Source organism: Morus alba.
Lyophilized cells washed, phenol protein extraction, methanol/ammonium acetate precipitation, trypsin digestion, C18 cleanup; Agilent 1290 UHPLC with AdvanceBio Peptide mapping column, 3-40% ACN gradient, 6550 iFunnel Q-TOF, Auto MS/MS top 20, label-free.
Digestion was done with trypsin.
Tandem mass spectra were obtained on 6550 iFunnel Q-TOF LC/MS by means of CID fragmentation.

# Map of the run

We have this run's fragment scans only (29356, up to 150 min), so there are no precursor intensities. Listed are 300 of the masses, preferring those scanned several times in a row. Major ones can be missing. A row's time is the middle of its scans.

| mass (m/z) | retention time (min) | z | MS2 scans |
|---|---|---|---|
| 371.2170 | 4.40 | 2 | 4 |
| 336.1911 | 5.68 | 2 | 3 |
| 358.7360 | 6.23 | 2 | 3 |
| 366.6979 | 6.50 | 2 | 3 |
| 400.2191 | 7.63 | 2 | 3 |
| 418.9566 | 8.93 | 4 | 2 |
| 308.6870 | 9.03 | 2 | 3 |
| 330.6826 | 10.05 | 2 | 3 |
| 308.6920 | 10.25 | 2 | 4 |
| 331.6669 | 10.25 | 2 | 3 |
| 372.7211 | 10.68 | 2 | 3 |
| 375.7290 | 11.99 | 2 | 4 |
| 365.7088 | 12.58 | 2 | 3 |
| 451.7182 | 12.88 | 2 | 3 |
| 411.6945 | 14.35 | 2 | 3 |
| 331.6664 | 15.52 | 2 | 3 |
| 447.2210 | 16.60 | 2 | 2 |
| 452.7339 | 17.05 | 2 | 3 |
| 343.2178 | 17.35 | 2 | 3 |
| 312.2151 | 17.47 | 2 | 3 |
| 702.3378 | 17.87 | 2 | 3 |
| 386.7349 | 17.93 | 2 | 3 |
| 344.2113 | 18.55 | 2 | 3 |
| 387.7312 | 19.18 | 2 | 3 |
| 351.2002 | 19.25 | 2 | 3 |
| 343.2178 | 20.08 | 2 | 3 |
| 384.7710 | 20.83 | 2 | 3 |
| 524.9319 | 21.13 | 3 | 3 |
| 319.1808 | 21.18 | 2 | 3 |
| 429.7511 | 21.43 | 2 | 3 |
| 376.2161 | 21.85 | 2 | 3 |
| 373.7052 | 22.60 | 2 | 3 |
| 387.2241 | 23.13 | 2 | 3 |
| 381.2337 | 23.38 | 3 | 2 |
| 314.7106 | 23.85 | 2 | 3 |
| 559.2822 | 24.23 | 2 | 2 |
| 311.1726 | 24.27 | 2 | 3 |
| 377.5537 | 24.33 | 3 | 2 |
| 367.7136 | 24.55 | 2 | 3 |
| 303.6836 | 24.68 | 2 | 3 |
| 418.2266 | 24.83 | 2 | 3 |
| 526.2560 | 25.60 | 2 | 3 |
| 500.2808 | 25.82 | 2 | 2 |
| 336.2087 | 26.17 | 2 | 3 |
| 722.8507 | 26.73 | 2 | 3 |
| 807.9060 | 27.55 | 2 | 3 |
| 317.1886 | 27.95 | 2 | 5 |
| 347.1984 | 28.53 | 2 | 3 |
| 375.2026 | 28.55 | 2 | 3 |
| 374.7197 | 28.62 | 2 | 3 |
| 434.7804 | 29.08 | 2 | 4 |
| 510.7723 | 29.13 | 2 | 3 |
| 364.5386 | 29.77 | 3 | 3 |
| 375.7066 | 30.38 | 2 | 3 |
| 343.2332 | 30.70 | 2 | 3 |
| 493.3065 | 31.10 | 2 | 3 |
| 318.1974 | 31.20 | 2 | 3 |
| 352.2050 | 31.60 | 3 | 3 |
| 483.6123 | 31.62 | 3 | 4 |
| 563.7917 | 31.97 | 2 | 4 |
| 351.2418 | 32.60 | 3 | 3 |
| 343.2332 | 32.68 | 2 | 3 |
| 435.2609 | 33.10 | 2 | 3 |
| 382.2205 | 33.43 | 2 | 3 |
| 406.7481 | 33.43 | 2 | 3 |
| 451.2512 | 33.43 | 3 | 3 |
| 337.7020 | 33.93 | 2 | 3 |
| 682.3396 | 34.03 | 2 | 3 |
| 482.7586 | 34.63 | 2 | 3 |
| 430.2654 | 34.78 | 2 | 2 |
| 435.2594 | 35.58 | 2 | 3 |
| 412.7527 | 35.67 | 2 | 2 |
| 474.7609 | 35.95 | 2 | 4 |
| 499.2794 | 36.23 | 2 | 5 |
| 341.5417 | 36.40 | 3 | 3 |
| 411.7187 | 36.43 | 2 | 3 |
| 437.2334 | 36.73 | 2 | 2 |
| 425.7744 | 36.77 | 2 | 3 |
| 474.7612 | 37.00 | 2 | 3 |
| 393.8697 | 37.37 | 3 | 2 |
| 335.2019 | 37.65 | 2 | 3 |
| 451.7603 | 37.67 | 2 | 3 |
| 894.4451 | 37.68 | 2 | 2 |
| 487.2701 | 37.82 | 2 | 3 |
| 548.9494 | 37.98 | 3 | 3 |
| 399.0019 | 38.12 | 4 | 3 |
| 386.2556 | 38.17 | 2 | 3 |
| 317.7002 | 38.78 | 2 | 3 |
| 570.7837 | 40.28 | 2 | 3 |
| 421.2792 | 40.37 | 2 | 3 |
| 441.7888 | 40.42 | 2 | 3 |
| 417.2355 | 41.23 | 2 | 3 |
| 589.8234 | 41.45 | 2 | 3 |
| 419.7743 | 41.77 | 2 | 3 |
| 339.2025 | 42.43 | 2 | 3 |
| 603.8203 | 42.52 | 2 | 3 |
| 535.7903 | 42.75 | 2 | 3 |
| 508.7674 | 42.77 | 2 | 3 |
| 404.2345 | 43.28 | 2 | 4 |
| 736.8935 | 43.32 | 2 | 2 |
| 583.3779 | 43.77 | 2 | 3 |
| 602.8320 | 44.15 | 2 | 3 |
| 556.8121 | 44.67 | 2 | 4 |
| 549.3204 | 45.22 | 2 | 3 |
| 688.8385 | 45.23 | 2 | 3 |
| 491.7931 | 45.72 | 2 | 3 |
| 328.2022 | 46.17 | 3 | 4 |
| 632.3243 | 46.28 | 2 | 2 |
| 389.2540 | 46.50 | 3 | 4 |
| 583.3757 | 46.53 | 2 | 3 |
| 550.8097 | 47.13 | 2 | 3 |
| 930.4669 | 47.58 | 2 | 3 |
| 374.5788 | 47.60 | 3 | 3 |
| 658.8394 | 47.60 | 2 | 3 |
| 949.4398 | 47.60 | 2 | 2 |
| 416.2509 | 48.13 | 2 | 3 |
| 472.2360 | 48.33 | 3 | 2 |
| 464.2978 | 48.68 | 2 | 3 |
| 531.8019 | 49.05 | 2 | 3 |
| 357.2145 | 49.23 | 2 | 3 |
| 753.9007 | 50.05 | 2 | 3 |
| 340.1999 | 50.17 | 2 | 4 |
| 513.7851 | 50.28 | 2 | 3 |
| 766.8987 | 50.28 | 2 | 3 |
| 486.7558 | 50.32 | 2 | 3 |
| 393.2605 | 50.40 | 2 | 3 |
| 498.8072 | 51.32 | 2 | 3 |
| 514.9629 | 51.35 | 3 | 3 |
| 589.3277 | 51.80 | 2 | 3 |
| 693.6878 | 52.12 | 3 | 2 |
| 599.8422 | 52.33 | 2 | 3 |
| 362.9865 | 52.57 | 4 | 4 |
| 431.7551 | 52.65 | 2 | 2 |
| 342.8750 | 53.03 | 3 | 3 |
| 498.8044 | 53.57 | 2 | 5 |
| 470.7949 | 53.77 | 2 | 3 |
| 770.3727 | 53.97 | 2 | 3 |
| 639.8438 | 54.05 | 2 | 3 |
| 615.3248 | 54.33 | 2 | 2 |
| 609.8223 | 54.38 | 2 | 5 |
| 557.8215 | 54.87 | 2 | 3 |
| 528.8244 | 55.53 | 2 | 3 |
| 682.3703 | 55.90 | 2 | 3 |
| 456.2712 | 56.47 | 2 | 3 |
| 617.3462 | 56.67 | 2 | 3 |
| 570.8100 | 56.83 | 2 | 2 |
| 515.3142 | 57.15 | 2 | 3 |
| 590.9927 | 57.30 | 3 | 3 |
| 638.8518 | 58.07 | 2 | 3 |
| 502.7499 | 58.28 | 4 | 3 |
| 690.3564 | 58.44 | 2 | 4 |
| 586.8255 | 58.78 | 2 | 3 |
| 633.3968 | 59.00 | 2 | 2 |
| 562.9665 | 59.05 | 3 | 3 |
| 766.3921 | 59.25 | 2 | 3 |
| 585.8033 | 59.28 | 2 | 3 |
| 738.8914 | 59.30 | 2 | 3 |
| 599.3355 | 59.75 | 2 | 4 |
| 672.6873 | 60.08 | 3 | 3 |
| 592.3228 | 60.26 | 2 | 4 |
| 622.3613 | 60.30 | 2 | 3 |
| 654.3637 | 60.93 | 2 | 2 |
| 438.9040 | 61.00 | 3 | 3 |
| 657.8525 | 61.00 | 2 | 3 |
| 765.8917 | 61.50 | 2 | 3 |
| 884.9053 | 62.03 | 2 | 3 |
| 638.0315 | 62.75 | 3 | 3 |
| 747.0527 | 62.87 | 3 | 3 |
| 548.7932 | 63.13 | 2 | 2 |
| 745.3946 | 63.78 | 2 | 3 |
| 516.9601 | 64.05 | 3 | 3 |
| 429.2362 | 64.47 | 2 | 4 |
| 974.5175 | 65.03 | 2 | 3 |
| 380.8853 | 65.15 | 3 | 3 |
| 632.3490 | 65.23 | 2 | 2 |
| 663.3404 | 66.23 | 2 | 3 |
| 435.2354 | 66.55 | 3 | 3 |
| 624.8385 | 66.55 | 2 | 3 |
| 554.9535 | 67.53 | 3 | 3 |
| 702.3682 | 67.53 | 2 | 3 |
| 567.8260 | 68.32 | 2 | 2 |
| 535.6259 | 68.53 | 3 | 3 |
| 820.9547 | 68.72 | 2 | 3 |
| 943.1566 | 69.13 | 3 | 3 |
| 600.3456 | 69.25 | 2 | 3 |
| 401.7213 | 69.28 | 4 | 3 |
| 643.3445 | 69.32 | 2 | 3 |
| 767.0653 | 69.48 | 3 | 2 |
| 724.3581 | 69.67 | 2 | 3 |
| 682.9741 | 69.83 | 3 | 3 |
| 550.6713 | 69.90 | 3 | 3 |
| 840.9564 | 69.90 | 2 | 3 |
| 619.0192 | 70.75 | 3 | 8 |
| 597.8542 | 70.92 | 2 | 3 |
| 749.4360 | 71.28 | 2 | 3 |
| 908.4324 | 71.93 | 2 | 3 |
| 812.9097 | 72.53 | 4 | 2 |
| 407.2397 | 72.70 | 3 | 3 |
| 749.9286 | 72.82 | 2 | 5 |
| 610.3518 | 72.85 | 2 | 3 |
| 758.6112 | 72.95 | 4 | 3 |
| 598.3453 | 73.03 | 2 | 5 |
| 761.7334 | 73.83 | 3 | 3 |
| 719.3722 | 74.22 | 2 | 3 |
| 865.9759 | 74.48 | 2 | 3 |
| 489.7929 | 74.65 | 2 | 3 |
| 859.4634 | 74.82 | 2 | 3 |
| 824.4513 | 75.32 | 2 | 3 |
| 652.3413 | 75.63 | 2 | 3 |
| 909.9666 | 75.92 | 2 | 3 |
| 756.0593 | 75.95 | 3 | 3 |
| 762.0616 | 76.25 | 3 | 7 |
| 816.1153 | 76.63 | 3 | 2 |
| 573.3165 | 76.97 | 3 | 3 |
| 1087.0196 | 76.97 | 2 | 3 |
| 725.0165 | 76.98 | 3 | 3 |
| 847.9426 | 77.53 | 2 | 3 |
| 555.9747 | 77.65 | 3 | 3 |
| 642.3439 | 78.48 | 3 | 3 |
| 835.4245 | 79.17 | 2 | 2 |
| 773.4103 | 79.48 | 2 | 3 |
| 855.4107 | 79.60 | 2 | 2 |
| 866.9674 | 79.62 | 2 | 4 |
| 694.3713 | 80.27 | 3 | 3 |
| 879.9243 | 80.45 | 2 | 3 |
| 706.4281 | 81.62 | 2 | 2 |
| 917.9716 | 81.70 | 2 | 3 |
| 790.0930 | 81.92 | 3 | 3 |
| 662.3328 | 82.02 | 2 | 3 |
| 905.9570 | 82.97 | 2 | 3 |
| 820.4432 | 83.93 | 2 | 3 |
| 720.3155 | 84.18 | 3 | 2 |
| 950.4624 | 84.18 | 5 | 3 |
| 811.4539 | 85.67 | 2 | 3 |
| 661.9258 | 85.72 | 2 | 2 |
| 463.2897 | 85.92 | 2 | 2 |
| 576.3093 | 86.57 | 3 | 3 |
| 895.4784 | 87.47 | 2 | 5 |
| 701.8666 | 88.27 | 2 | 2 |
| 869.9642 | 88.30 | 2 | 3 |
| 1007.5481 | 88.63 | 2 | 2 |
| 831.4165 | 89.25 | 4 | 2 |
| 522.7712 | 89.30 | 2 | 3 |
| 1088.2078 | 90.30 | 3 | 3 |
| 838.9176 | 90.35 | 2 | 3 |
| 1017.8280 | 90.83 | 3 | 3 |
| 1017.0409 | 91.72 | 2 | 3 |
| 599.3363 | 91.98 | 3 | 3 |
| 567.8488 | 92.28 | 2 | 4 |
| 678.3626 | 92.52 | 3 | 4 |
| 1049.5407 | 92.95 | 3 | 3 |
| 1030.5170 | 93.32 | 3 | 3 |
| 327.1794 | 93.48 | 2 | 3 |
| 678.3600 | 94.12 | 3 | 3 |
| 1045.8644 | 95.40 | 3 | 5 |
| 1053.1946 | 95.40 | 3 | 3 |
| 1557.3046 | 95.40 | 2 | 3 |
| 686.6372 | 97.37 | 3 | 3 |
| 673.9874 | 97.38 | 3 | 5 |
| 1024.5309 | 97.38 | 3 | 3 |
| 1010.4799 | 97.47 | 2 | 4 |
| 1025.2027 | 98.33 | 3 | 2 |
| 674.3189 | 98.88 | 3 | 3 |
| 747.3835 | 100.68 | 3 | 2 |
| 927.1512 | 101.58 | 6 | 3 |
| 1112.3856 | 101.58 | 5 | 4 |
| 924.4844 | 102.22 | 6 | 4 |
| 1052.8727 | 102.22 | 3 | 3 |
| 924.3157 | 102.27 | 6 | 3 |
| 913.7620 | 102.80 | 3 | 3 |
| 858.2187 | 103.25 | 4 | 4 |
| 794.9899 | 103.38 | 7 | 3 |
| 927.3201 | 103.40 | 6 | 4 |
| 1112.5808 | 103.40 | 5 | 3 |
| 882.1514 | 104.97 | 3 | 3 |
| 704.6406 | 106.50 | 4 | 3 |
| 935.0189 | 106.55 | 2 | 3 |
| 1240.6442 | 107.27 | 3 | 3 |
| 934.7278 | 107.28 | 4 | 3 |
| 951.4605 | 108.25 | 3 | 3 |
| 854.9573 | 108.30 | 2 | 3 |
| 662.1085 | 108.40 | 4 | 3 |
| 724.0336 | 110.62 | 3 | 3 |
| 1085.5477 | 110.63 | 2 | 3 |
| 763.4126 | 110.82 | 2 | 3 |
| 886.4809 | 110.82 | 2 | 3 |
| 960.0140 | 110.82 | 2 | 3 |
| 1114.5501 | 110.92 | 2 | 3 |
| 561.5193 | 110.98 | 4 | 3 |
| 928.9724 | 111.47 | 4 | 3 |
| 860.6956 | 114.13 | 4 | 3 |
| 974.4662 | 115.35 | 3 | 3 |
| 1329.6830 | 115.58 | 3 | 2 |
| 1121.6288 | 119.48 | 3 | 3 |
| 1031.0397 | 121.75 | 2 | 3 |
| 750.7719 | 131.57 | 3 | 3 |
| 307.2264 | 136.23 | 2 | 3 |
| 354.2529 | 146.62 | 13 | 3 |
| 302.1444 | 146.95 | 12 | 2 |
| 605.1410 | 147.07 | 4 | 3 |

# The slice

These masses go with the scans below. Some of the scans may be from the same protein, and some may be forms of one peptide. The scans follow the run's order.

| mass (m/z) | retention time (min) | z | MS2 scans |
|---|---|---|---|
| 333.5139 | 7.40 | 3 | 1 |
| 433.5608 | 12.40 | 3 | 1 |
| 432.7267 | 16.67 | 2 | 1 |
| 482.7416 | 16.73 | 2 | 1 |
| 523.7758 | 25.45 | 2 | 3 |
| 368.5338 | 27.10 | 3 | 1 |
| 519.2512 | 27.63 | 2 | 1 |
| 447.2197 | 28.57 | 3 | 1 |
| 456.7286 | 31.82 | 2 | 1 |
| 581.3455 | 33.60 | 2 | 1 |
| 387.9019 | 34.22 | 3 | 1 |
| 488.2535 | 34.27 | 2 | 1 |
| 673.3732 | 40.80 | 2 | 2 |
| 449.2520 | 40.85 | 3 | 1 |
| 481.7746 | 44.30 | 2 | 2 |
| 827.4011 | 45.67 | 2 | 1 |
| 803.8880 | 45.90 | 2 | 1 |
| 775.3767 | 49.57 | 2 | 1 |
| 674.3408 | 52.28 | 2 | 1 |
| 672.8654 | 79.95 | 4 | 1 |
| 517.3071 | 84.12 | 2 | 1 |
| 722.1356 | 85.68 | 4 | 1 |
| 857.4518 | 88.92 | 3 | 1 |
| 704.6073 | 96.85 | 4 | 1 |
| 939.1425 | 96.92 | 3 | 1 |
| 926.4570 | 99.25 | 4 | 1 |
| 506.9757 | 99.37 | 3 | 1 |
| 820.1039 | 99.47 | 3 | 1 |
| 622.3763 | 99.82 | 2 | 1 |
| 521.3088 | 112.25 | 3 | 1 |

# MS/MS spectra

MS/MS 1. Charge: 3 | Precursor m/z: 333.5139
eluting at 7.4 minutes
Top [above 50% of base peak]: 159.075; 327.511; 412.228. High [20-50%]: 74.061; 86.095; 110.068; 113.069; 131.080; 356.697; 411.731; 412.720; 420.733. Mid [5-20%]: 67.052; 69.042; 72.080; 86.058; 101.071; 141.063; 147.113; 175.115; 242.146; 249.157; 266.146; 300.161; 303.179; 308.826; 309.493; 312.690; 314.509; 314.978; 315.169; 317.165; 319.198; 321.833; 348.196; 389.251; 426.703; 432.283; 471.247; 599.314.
Ranked matches:
* GTQLVHSEK	likely, 75%
Source protein: glutathione transferase (L484_009076, W9QLQ7, Morus notabilis), if the peptide is right
Peak assignments: Imm-V at 72.080, y1^2 at 74.061, Imm-L/I at 86.095, Imm-Q at 101.071, a2 at 131.080, b2-H2O at 141.063, y1 at 147.113, b2 at 159.075, y5^2 at 300.161, y8^3 at 314.509, prec-H2O^3 at 327.511, y7-H2O^2 at 411.731, y7^2 at 420.733, y5 at 599.314

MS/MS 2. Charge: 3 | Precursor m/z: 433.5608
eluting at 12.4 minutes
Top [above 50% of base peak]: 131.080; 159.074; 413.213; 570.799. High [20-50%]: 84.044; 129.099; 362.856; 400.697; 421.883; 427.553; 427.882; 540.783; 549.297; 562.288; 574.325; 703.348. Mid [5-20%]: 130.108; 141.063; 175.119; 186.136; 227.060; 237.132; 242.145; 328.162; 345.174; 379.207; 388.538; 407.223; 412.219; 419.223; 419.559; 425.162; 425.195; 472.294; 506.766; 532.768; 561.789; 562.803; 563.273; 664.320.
Ranked matches: none found

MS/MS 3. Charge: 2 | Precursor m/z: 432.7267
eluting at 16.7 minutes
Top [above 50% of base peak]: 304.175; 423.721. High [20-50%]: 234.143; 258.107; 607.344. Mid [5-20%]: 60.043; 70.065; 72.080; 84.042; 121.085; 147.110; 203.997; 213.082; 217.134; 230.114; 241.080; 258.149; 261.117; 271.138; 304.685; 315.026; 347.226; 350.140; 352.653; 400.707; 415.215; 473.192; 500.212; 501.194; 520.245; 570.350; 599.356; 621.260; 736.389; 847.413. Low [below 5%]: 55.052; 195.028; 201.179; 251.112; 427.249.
Ranked matches:
* QEPYISK	near certain, 98%
Source protein: glutathione transferase (L484_009076, W9QLQ7, Morus notabilis)
Peak assignments: Imm-S at 60.043, Imm-P at 70.065, y1 at 147.110, a2 at 230.114, y2 at 234.143, b2-NH3 at 241.080, b2 at 258.107, y5^2 at 304.175, y3 at 347.226, prec-H2O^2 at 423.721, b4-H2O at 500.212, b4-NH3 at 501.194, y5 at 607.344, y6 at 736.389

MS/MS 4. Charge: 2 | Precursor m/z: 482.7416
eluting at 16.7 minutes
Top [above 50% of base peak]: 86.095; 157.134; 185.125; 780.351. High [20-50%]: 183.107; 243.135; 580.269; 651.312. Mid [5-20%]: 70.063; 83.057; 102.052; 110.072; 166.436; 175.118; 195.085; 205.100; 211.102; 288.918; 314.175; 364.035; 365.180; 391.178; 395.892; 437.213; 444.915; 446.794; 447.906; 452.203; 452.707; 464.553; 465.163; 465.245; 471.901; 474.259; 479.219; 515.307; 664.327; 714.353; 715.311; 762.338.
Ranked matches:
* ALEATNMSK	near certain, 99%
Source protein: Arginine/serine-rich-splicing factor RSP40 (L484_015733, W9S7E2, Morus notabilis)
Peak assignments: Imm-L/I at 86.095, Imm-E at 102.052, a2 at 157.134, b2 at 185.125, b3 at 314.175, y3 at 365.180, y4 at 479.219, y5 at 580.269, y6 at 651.312, y7-H2O at 762.338, y7 at 780.351

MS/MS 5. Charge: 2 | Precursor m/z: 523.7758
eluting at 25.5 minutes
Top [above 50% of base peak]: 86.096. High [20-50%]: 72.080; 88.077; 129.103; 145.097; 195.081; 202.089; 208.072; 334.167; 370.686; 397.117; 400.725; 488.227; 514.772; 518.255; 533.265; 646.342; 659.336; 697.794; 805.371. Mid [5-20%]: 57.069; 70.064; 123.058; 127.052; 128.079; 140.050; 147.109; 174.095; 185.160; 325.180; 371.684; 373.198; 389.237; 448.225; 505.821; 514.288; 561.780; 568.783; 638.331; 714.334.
Ranked matches:
* TADIIQETR	very likely, 85%
Source protein: Uncharacterized protein (L484_022779, W9SCF8, Morus notabilis)
Peak assignments: Imm-L/I at 86.096, a2 at 145.097, b5 at 514.288, prec-H2O^2 at 514.772, y4 at 533.265, y5 at 646.342

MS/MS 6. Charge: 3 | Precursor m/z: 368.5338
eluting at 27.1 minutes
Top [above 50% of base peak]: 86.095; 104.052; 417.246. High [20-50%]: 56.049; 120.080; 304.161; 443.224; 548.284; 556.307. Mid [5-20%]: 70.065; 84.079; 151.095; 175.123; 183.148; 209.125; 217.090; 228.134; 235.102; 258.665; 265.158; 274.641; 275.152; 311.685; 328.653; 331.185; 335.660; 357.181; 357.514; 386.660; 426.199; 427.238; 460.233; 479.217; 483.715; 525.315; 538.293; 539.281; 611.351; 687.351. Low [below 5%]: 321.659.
Ranked matches:
* KAENLMLER	near certain, 98%
Source protein: Aspartate aminotransferase (L484_014455, W9QJN2, Morus notabilis)
Peak assignments: Imm-K-NH3 at 84.079, Imm-L/I at 86.095, Imm-M at 104.052, y3^2 at 209.125, internal NL at 228.134, y2 at 304.161, y5^2 at 331.185, b6-NH3^2 at 335.660, y3 at 417.246, b4-NH3 at 426.199, b4 at 443.224, b5-H2O at 538.293, b5-NH3 at 539.281, y4 at 548.284, b5 at 556.307, b6 at 687.351

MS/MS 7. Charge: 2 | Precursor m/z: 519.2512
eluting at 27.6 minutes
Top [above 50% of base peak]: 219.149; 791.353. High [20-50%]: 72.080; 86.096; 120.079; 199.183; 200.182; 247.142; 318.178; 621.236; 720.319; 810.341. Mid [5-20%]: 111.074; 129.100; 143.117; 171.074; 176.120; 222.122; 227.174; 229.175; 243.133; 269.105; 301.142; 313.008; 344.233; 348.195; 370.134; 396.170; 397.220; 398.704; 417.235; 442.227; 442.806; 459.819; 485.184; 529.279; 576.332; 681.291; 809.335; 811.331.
Ranked matches:
* VFAVDDSER	very likely, 90%
Source protein: Calcium homeostasis endoplasmic reticulum protein (L484_019861, W9SK86, Morus notabilis)
Peak assignments: Imm-V at 72.080, Imm-F at 120.079, a2 at 219.149, b2 at 247.142, b3 at 318.178, y7^2 at 396.170, y5 at 621.236, y6 at 720.319, y7 at 791.353

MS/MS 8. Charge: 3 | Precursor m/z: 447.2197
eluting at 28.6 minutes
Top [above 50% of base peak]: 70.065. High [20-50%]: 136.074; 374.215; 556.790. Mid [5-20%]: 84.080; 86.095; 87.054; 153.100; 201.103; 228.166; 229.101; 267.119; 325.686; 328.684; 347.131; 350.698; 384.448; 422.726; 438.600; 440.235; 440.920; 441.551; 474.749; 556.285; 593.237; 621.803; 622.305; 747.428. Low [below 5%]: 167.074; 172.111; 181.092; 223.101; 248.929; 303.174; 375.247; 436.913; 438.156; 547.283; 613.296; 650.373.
Ranked matches:
* PMYSNPPIHGAR	very likely, 90%
Source protein: Aspartate aminotransferase (L484_014455, W9QJN2, Morus notabilis)
Peak assignments: Imm-P at 70.065, Imm-L/I at 86.095, Imm-N at 87.054, Imm-Y at 136.074, a2 at 201.103, b2 at 229.101, y3 at 303.174, y6^2 at 325.686, y7^2 at 374.215, y8-NH3^2 at 422.726, y4 at 440.235, prec-NH3^3 at 441.551, y9^2 at 474.749, y10-H2O^2 at 547.283, y10^2 at 556.285, b5 at 593.237, y11-NH3^2 at 613.296, y11^2 at 621.803, y11^2 isotope at 622.305, y6 at 650.373, y7 at 747.428

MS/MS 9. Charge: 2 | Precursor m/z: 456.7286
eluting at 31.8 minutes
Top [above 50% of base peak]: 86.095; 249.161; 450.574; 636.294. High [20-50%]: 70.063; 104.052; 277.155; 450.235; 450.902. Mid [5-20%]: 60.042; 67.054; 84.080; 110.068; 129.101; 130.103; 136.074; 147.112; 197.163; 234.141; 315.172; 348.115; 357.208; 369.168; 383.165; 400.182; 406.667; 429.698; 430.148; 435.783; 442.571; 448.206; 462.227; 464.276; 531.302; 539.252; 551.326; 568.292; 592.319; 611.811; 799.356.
Ranked matches: unassigned

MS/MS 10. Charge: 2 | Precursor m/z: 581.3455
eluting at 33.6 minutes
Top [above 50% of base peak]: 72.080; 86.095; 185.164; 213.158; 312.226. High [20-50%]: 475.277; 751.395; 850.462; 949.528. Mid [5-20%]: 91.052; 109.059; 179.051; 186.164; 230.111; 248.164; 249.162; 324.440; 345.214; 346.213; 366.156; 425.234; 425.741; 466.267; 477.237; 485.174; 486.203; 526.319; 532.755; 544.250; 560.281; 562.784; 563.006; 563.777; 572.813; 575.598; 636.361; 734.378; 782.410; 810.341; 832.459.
Ranked matches:
* VIVVDYKPTK	near certain, 99%
Source protein: Stress-response A/B barrel domain-containing protein (L484_026152, W9RGC5, Morus notabilis)
Peak assignments: Imm-V at 72.080, Imm-L/I at 86.095, a2 at 185.164, b2 at 213.158, y2 at 248.164, b3 at 312.226, y3 at 345.214, y7^2 at 425.741, y8-H2O^2 at 466.267, y8^2 at 475.277, b5 at 526.319, y5 at 636.361, y6-NH3 at 734.378, y6 at 751.395, y7-H2O at 832.459, y7 at 850.462, y8 at 949.528

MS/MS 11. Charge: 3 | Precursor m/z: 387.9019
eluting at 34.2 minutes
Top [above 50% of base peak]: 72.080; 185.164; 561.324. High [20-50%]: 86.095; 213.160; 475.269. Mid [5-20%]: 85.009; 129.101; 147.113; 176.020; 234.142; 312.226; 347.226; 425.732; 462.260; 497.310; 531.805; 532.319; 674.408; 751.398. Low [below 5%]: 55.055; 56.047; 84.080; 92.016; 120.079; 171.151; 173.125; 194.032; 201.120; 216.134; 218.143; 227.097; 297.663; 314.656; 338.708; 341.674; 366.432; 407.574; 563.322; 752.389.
The same neutral mass as scan 10, in a different charge state. Recurring here: that scan's b2, b3, y6, y7^2 and y8^2.
Ranked matches:
* VIVVDYKPTK	near certain, 99%
Source protein: Stress-response A/B barrel domain-containing protein (L484_026152, W9RGC5, Morus notabilis)
Peak assignments: Imm-V at 72.080, Imm-K-NH3 at 84.080, Imm-L/I at 86.095, y1-H2O at 129.101, y1 at 147.113, a2 at 185.164, b2 at 213.160, b3 at 312.226, y7^2 at 425.732, y8^2 at 475.269, y9^2 at 531.805, y6 at 751.398

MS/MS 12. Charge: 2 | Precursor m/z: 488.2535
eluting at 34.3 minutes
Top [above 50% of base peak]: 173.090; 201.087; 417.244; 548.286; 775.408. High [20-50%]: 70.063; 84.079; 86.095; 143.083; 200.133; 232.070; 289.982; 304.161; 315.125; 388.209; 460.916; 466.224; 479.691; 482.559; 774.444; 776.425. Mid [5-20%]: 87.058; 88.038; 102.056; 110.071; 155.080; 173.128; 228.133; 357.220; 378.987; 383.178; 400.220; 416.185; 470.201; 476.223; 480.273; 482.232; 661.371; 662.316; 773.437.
Against scan 6, this peptide measures about 128.09 Da lighter. The peaks in common include that scan's y2, y3 and y4.
Ranked matches:
* AENLMLER	very likely, 90%
Source protein: Aspartate aminotransferase (L484_014455, W9QJN2, Morus notabilis)
Peak assignments: Imm-L/I at 86.095, a2 at 173.090, b2 at 201.087, internal NL at 228.133, y2 at 304.161, b3 at 315.125, y6^2 at 388.209, y3-NH3 at 400.220, y3 at 417.244, y4 at 548.286, y5 at 661.371, y6 at 775.408

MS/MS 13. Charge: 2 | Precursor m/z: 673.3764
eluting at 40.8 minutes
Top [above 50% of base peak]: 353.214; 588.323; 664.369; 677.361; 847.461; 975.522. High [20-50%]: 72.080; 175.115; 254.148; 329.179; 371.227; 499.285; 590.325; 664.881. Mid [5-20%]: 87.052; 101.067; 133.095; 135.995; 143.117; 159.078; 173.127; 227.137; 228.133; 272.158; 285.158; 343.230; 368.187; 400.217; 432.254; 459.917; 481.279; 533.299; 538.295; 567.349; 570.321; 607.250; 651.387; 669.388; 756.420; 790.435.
Ranked matches:
* VATVQGLSGTGSLR	near certain, 99%
Source protein: Aspartate aminotransferase (L484_014455, W9QJN2, Morus notabilis)
Peak assignments: Imm-V at 72.080, a2 at 143.117, y1 at 175.115, internal VQ at 228.133, b3-H2O at 254.148, b3 at 272.158, internal TVQ at 329.179, a4 at 343.230, b4-H2O at 353.214, b4 at 371.227, internal ATVQ at 400.217, y4 at 432.254, b5-H2O at 481.279, b5 at 499.285, y5 at 533.299, b6-H2O at 538.295, y12^2 at 588.323, y6 at 590.325, b7-H2O at 651.387, prec-H2O^2 at 664.369, b7 at 669.388, y7 at 677.361, b8 at 756.420, y8 at 790.435, y9 at 847.461, y10 at 975.522

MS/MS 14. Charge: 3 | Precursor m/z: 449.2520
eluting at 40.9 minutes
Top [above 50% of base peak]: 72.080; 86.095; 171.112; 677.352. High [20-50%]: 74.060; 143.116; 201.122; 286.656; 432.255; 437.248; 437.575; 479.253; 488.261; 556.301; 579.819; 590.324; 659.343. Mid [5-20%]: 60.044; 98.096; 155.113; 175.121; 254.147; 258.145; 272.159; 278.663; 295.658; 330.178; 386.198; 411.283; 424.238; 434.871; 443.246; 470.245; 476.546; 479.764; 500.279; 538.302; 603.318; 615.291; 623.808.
The same neutral mass as scan 13, at another charge and at about the same time. The peaks in common include scan 13's b3, y1, y4, y6 and y7.
Ranked matches:
* VATVQGLSGTGSLR	near certain, 99%
Source protein: Aspartate aminotransferase (L484_014455, W9QJN2, Morus notabilis)
Peak assignments: Imm-S at 60.044, Imm-V at 72.080, Imm-T at 74.060, Imm-L/I at 86.095, a2 at 143.116, b2 at 171.112, y1 at 175.121, internal TV at 201.122, b3-H2O at 254.147, internal GLS at 258.145, b3 at 272.159, y6-H2O^2 at 286.656, y7-H2O^2 at 330.178, y9^2 at 424.238, y4 at 432.255, prec-H2O^3 at 443.246, y10-H2O^2 at 479.253, y10^2 at 488.261, b6-H2O at 538.302, b6 at 556.301, y12-NH3^2 at 579.819, y6 at 590.324, y7-H2O at 659.343, y7 at 677.352

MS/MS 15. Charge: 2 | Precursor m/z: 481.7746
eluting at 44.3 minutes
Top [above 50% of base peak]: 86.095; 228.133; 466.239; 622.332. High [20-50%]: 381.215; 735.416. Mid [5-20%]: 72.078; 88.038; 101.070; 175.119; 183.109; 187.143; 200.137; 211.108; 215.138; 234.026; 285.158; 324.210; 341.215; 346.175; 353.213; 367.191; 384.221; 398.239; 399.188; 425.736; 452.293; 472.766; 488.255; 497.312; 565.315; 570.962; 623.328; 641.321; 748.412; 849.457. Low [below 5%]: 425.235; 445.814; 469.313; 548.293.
Ranked matches:
* LNLGVGAYR	near certain, 99%
Source protein: Aspartate aminotransferase (L484_014455, W9QJN2, Morus notabilis)
Peak assignments: Imm-V at 72.078, Imm-L/I at 86.095, y1 at 175.119, a2 at 200.137, b2-NH3 at 211.108, b2 at 228.133, internal NLG at 285.158, b3 at 341.215, b4-NH3 at 381.215, internal NLGV at 384.221, b4 at 398.239, y8^2 at 425.235, y4 at 466.239, a5 at 469.313, prec-H2O^2 at 472.766, b5 at 497.312, y5-NH3 at 548.293, y5 at 565.315, y6 at 622.332, y7 at 735.416, y8 at 849.457

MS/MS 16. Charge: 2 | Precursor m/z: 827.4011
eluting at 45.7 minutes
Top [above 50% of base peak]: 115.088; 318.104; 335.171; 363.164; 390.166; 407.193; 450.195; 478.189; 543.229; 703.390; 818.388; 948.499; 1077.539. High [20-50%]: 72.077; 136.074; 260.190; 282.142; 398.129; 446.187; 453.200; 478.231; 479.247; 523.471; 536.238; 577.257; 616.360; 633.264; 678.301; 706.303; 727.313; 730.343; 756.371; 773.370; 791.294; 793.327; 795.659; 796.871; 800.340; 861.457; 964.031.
Ranked matches:
* AAGYDVESSASGDAILK	near certain, 99%
Source protein: Sulfurtransferase (L484_003021, W9R534, Morus notabilis)
Peak assignments: a2 at 115.088, Imm-Y at 136.074, a4 at 335.171, b4 at 363.164, a5 at 450.195, b5 at 478.189, b6 at 577.257, y6 at 616.360, a7 at 678.301, y7 at 703.390, b7 at 706.303, y15^2 at 756.371, b8 at 793.327, prec-H2O^2 at 818.388, y9 at 861.457, y10 at 948.499, y11 at 1077.539

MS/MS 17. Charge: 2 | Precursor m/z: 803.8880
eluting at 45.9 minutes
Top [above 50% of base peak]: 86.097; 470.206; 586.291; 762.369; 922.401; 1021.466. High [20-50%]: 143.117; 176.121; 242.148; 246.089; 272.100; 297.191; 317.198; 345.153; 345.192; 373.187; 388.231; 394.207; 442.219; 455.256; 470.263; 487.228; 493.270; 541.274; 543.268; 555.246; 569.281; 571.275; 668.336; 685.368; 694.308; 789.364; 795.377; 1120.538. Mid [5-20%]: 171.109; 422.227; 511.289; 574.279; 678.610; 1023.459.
Ranked matches:
* IGAMNVVC[+57.0215]TSADAAAR	near certain, 99%
Source protein: Aspartate aminotransferase (L484_014455, W9QJN2, Morus notabilis)
Peak assignments: Imm-L/I at 86.097, a2 at 143.117, b2 at 171.109, b3 at 242.148, internal MN at 246.089, a4 at 345.192, b4 at 373.187, y4 at 388.231, b5-NH3 at 470.206, b5 at 487.228, b6-NH3 at 569.281, b6 at 586.291, b7-NH3 at 668.336, b7 at 685.368, y8 at 762.369, prec-NH3^2 at 795.377, y9 at 922.401, y10 at 1021.466, y11 at 1120.538

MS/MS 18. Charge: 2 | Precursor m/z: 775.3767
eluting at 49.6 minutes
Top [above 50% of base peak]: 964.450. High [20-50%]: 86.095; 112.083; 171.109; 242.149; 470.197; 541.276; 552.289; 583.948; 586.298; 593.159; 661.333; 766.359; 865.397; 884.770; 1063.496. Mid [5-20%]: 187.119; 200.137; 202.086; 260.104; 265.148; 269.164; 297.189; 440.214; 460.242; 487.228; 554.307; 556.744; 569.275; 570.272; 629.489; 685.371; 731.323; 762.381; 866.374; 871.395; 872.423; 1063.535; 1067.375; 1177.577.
Relative to scan 17, the neutral mass is about 57.02 Da lighter. The peaks in common include scan 17's b3, b5, b6, b7 and y8. Moved by the same mass: scan 17's y9 to 865.397, y10 to 964.450, y11 to 1063.535.
Ranked matches:
* IGAMNVVCTSADAAAR	very likely, 90%
Source protein: Aspartate aminotransferase (L484_014455, W9QJN2, Morus notabilis)
Peak assignments: Imm-L/I at 86.095, b3 at 242.149, b5 at 487.228, b6-NH3 at 569.275, b6 at 586.298, y7 at 661.333, b7 at 685.371, y8 at 762.381, prec-H2O^2 at 766.359, y9 at 865.397, y10 at 964.450, y11 at 1063.535, y12 at 1177.577

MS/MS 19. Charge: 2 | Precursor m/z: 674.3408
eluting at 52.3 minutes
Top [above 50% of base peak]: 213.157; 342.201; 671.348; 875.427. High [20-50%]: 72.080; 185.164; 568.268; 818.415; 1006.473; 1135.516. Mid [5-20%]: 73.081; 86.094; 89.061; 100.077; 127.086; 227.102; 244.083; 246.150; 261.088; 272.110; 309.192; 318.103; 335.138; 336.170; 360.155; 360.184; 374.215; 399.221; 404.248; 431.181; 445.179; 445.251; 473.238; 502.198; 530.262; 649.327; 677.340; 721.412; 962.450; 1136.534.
Ranked matches:
* LVEMGFPEAQAR	near certain, 99%
Source protein: E2 ubiquitin-conjugating enzyme (L484_008835, W9RHB5, Morus notabilis)
Peak assignments: Imm-V at 72.080, Imm-L/I at 86.094, a2 at 185.164, b2 at 213.157, internal PE at 227.102, internal EM at 261.088, b3 at 342.201, internal VEM at 360.155, y3 at 374.215, y4 at 445.251, b4 at 473.238, b5 at 530.262, y10^2 at 568.268, y6 at 671.348, b6 at 677.340, y7 at 818.415, y8 at 875.427, y9 at 1006.473, y10 at 1135.516

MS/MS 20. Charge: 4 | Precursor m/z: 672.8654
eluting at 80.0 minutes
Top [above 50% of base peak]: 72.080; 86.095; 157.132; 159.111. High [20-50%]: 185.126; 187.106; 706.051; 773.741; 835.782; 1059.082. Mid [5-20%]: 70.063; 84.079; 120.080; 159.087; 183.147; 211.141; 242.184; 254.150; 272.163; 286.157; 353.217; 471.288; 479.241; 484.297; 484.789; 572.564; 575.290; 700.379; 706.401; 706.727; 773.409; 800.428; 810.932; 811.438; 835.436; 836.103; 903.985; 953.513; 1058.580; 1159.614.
Ranked matches:
* AISVSDPIVSVNWLHENLKDPNLK	very likely, 90%
Source protein: Sulfurtransferase (L484_003021, W9R534, Morus notabilis)
Peak assignments: Imm-P at 70.063, Imm-V at 72.080, Imm-L/I at 86.095, a2 at 157.132, internal SV-CO at 159.111, b2 at 185.126, internal SV at 187.106, y2-H2O at 242.184, b3-H2O at 254.150, b3 at 272.163, b4-H2O at 353.217, y4 at 471.288, y18^3 at 706.051, y20^3 at 773.409, y20^3 isotope at 773.741, y13^2 at 810.932, y13^2 isotope at 811.438, y22^3 at 835.436, y15^2 at 903.985, y16^2 at 953.513, y18^2 at 1058.580, y18^2 isotope at 1059.082, y20^2 at 1159.614

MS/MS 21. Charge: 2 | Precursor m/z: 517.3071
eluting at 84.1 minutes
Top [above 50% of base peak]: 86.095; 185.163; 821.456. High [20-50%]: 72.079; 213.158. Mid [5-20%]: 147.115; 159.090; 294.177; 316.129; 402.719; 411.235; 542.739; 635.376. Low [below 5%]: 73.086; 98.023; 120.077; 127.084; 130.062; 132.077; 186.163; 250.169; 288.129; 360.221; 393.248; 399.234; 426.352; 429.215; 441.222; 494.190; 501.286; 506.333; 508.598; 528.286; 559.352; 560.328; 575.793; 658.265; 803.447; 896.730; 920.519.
Ranked matches:
* LVWELVFK	near certain, 99%
Source protein: glutathione transferase (L484_009076, W9QLQ7, Morus notabilis)
Peak assignments: Imm-V at 72.079, Imm-L/I at 86.095, y1 at 147.115, Imm-W at 159.090, a2 at 185.163, b2 at 213.158, y2 at 294.177, internal WE at 316.129, y3 at 393.248, b3 at 399.234, y6-NH3^2 at 402.719, y6^2 at 411.235, internal WEL at 429.215, y4 at 506.333, b4 at 528.286, y5 at 635.376, y6-H2O at 803.447, y6 at 821.456, y7 at 920.519

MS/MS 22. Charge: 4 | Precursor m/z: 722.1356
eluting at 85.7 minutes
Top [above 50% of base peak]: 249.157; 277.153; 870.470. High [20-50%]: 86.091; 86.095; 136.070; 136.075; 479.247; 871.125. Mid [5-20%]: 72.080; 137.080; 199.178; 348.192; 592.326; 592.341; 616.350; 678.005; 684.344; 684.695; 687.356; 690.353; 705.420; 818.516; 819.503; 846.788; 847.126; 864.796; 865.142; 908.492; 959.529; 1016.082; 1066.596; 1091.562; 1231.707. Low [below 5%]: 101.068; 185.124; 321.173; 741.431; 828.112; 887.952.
Ranked matches:
* YLAGDSFTLADLHHLPNTTLLLGTSSK	very likely, 90%
Source protein: glutathione transferase (L484_009076, W9QLQ7, Morus notabilis)
Peak assignments: Imm-L/I at 86.095, Imm-Y at 136.075, Imm-Y isotope at 137.080, a2 at 249.157, b2 at 277.153, y3 at 321.173, b3 at 348.192, y5 at 479.247, y6 at 592.326, y12^2 at 616.350, y7 at 705.420, y14^2 at 741.431, y8 at 818.516, y24^3 at 846.788, y24^3 isotope at 847.126, y25^3 at 870.470, y18^2 at 959.529, y19^2 at 1016.082, y20^2 at 1066.596, y12 at 1231.707

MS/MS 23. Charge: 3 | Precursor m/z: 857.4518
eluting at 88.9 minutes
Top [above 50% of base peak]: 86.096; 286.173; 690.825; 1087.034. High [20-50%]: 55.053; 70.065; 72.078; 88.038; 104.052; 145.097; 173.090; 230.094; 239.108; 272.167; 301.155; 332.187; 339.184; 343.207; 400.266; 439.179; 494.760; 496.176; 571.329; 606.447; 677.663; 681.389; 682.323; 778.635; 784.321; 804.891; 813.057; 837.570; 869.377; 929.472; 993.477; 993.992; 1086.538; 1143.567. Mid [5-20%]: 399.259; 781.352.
Ranked matches: none found

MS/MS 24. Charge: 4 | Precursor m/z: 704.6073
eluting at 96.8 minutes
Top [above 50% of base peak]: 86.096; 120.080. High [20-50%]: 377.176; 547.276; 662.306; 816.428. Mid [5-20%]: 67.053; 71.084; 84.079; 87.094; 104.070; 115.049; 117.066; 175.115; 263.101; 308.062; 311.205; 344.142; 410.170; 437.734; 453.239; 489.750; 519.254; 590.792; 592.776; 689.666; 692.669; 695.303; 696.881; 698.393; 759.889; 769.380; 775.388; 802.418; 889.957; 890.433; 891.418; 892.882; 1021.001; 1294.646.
Ranked matches:
* NPIQEYQVAHIPGALFFDIDGISDR	very likely, 90%
Source protein: Sulfurtransferase (L484_003021, W9R534, Morus notabilis)
Peak assignments: Imm-L/I at 86.096, Imm-F at 120.080, y1 at 175.115, internal FD at 263.101, internal DID at 344.142, y3 at 377.176, internal FFD at 410.170, b4 at 453.239, y9^2 at 519.254, y5 at 547.276, b10^2 at 590.792, y10^2 at 592.776, y6 at 662.306, b14^2 at 759.889, y7 at 775.388, b15^2 at 816.428, b16^2 at 889.957, y8 at 890.433, b18^2 at 1021.001

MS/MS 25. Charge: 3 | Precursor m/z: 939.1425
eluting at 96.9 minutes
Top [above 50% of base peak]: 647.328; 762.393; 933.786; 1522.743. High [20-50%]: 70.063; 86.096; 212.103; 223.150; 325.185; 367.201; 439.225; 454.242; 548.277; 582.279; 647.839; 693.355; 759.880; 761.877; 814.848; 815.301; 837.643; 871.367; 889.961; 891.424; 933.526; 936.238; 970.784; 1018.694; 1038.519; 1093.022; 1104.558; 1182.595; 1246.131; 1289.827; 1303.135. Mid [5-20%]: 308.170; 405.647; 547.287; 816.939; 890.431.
Same neutral mass as scan 24, in a different charge state and at about the same time. Recurring here: that scan's b14^2, b16^2, y5 and y8.
Ranked matches:
* NPIQEYQVAHIPGALFFDIDGISDR	very likely, 90%
Source protein: Sulfurtransferase (L484_003021, W9R534, Morus notabilis)
Peak assignments: Imm-P at 70.063, Imm-L/I at 86.096, b2 at 212.103, internal VAH at 308.170, b3 at 325.185, y5 at 547.287, b5 at 582.279, b11^2 at 647.328, b14^2 at 759.880, y14^2 at 761.877, b16^2 at 889.961, y8 at 890.431, y22^2 at 1246.131, y14 at 1522.743

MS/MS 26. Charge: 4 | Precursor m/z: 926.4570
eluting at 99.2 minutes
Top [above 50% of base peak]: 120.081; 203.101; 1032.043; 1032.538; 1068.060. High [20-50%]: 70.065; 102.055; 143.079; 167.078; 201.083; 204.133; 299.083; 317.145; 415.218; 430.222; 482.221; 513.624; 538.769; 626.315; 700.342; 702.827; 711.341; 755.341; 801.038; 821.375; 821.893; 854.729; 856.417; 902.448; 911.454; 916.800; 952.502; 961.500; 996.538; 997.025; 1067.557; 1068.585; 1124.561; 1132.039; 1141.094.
Ranked matches:
* TTNLPHMLPSEEAFAAAVSALGIENKDDVVVYDGK isolated at M+1	likely, 65%
Source protein: Sulfurtransferase (L484_003021, W9R534, Morus notabilis), if the peptide is right
Peak assignments: Imm-P at 70.065, Imm-E at 102.055, Imm-F at 120.081, b2 at 203.101, y2 at 204.133, b3 at 317.145, b4 at 430.222, y4 at 482.221, y11^2 at 626.315, b13-NH3^2 at 702.827, b13^2 at 711.341, y17-H2O^2 at 902.448, y17^2 at 911.454, y18-NH3^2 at 952.502, y20^2 at 1032.043, y20^2 isotope at 1032.538, y21^2 at 1067.557, y21^2 isotope at 1068.060, y22^2 at 1141.094

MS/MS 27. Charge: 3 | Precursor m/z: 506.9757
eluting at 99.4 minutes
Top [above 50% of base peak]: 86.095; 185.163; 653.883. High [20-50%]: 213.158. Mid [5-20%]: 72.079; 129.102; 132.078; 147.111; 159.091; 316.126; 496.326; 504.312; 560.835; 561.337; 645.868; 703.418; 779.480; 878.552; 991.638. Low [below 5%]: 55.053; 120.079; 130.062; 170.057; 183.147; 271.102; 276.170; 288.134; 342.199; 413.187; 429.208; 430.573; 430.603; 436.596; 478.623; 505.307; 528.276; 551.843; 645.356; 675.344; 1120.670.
Compared with scan 21, this peptide measures about 485.31 Da heavier. Recurring here: that scan's b2, b4 and y1. Moved by the same mass, divided by the ion's charge: scan 21's y2 to 779.480 (y6 here), y3 to 878.552 (y7 here), y4 to 991.638 (y8 here), y5 to 1120.670 (y9 here), y6^2 to 653.883 (y10^2 here).
Ranked matches:
* LVWELVFKPLFK	near certain, 99%
Source protein: glutathione transferase (L484_009076, W9QLQ7, Morus notabilis)
Peak assignments: Imm-V at 72.079, Imm-L/I at 86.095, Imm-F at 120.079, y1-H2O at 129.102, y1 at 147.111, Imm-W at 159.091, a2 at 185.163, b2 at 213.158, y2-H2O at 276.170, internal WE-CO at 288.134, internal WE at 316.126, internal ELV at 342.199, y8^2 at 496.326, y4 at 504.312, b4 at 528.276, y9-H2O^2 at 551.843, y9^2 at 560.835, y9^2 isotope at 561.337, y10-NH3^2 at 645.356, y10^2 at 653.883, y11^2 at 703.418, y6 at 779.480, y7 at 878.552, y8 at 991.638, y9 at 1120.670

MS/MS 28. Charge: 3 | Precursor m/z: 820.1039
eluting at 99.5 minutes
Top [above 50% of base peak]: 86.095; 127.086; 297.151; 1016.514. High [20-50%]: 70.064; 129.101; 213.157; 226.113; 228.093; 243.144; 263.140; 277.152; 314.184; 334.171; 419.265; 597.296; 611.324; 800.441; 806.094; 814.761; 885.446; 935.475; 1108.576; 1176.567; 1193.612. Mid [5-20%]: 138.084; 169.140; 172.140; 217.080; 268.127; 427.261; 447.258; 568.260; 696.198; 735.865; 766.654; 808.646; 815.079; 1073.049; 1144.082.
Ranked matches: no peptide assigned

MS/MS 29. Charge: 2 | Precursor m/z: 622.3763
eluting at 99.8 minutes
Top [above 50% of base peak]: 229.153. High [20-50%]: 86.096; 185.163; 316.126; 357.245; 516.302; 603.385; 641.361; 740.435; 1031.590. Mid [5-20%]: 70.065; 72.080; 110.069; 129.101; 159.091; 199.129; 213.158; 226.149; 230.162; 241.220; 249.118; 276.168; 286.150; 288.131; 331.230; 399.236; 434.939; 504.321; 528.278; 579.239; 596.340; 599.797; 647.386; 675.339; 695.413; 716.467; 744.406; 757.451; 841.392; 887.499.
Compared with scan 21, the neutral mass is about 210.14 Da heavier. Shared peaks include that scan's b2, b3 and b4. Moved by the same mass: that scan's y1 to 357.245 (y3 here), y2 to 504.321 (y4 here), y3 to 603.385 (y5 here), y4 to 716.467 (y6 here), y6 to 1031.590 (y8 here).
Ranked matches:
* LVWELVFKPL	near certain, 99%
Source protein: glutathione transferase (L484_009076, W9QLQ7, Morus notabilis)
Peak assignments: Imm-P at 70.065, Imm-V at 72.080, Imm-L/I at 86.096, Imm-W at 159.091, a2 at 185.163, b2 at 213.158, y2 at 229.153, internal FK at 276.168, internal WE-CO at 288.131, internal WE at 316.126, y3 at 357.245, b3 at 399.236, y4 at 504.321, y8^2 at 516.302, b4 at 528.278, y5 at 603.385, b5 at 641.361, y6 at 716.467, b6 at 740.435, b7 at 887.499, y8 at 1031.590

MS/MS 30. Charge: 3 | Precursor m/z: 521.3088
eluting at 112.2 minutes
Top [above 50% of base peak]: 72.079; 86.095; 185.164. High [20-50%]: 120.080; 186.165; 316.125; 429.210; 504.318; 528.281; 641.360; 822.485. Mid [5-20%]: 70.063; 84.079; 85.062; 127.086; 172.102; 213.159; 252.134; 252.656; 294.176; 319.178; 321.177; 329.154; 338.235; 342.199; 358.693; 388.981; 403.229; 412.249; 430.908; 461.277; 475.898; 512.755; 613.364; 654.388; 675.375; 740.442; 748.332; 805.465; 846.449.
Ranked matches:
* LVWELVFK[+43.0058]PLFK	toss-up, 45%
* LVWELVFKPLFK[+43.0058]	toss-up, 45%
Source protein: glutathione transferase (L484_009076, W9QLQ7, Morus notabilis)
Peak assignments under the best match: Imm-P at 70.063, Imm-V at 72.079, Imm-L/I at 86.095, Imm-F at 120.080, a2 at 185.164, b2 at 213.159, y2 at 294.176, internal FK[+43.0058] at 319.178, internal ELV at 342.199, y6-NH3^2 at 403.229, internal WEL at 429.210, y7^2 at 461.277, y4 at 504.318, b4 at 528.281, b5 at 641.360, y10^2 at 675.375, b6 at 740.442, y6-NH3 at 805.465, y6 at 822.485

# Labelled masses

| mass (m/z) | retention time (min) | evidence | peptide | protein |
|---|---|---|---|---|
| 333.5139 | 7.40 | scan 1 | GTQLVHSEK (uncertain) | glutathione transferase (W9QLQ7), if the peptide is right |
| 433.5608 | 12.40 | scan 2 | not assigned | - |
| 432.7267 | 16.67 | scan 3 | QEPYISK | glutathione transferase (W9QLQ7) |
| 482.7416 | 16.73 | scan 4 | ALEATNMSK | Arginine/serine-rich-splicing factor RSP40 (W9S7E2) |
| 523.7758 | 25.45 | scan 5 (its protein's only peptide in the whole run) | TADIIQETR | Uncharacterized protein (W9SCF8) (rests on one peptide) |
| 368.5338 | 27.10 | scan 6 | KAENLMLER | Aspartate aminotransferase (W9QJN2) |
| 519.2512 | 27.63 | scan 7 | VFAVDDSER | Calcium homeostasis endoplasmic reticulum protein (W9SK86) |
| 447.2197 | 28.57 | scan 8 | PMYSNPPIHGAR | Aspartate aminotransferase (W9QJN2) |
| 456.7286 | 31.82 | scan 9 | not assigned | - |
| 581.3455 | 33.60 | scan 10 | VIVVDYKPTK | Stress-response A/B barrel domain-containing protein (W9RGC5) |
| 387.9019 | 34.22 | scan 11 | VIVVDYKPTK | Stress-response A/B barrel domain-containing protein (W9RGC5) |
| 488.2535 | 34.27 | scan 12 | AENLMLER | Aspartate aminotransferase (W9QJN2) |
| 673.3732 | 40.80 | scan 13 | VATVQGLSGTGSLR | Aspartate aminotransferase (W9QJN2) |
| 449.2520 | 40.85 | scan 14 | VATVQGLSGTGSLR | Aspartate aminotransferase (W9QJN2) |
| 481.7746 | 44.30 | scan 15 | LNLGVGAYR | Aspartate aminotransferase (W9QJN2) |
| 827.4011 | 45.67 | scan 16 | AAGYDVESSASGDAILK | Sulfurtransferase (W9R534) |
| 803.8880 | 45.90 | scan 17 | IGAMNVVC[+57.0215]TSADAAAR | Aspartate aminotransferase (W9QJN2) |
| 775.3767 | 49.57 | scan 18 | IGAMNVVCTSADAAAR | Aspartate aminotransferase (W9QJN2) |
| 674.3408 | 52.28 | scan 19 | LVEMGFPEAQAR | E2 ubiquitin-conjugating enzyme (W9RHB5) |
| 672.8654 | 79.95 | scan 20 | AISVSDPIVSVNWLHENLKDPNLK | Sulfurtransferase (W9R534) |
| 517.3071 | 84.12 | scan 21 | LVWELVFK | glutathione transferase (W9QLQ7) |
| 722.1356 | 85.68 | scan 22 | YLAGDSFTLADLHHLPNTTLLLGTSSK | glutathione transferase (W9QLQ7) |
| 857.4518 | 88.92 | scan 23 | not assigned | - |
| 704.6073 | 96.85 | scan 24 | NPIQEYQVAHIPGALFFDIDGISDR | Sulfurtransferase (W9R534) |
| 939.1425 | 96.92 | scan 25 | NPIQEYQVAHIPGALFFDIDGISDR | Sulfurtransferase (W9R534) |
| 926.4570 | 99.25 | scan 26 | TTNLPHMLPSEEAFAAAVSALGIENKDDVVVYDGK isolated at M+1 (uncertain) | Sulfurtransferase (W9R534), if the peptide is right |
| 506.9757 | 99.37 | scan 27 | LVWELVFKPLFK | glutathione transferase (W9QLQ7) |
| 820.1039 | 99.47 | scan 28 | not assigned | - |
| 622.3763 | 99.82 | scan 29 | LVWELVFKPL | glutathione transferase (W9QLQ7) |
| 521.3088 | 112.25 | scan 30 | LVWELVFK[+43.0058]PLFK (site uncertain) | glutathione transferase (W9QLQ7) |

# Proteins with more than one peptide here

- Scans 3, 21, 22, 27, 29 and 30: 5 peptides of glutathione transferase (L484_009076, W9QLQ7, Morus notabilis). These scans cover residues 43-49, 159-170 and 201-227 of its 257 residues. Scan 1 may belong here too.
- Scans 6, 8, 12, 13, 14, 15, 17 and 18: 6 peptides of Aspartate aminotransferase (L484_014455, W9QJN2, Morus notabilis). These scans cover residues 93-101, 115-123, 175-188, 336-351 and 362-373 of its 482 residues.
- Scans 16, 20, 24 and 25: 3 peptides of Sulfurtransferase (L484_003021, W9R534, Morus notabilis). These scans cover residues 75-98, 112-136 and 203-219 of its 378 residues. Scan 26 may belong here too.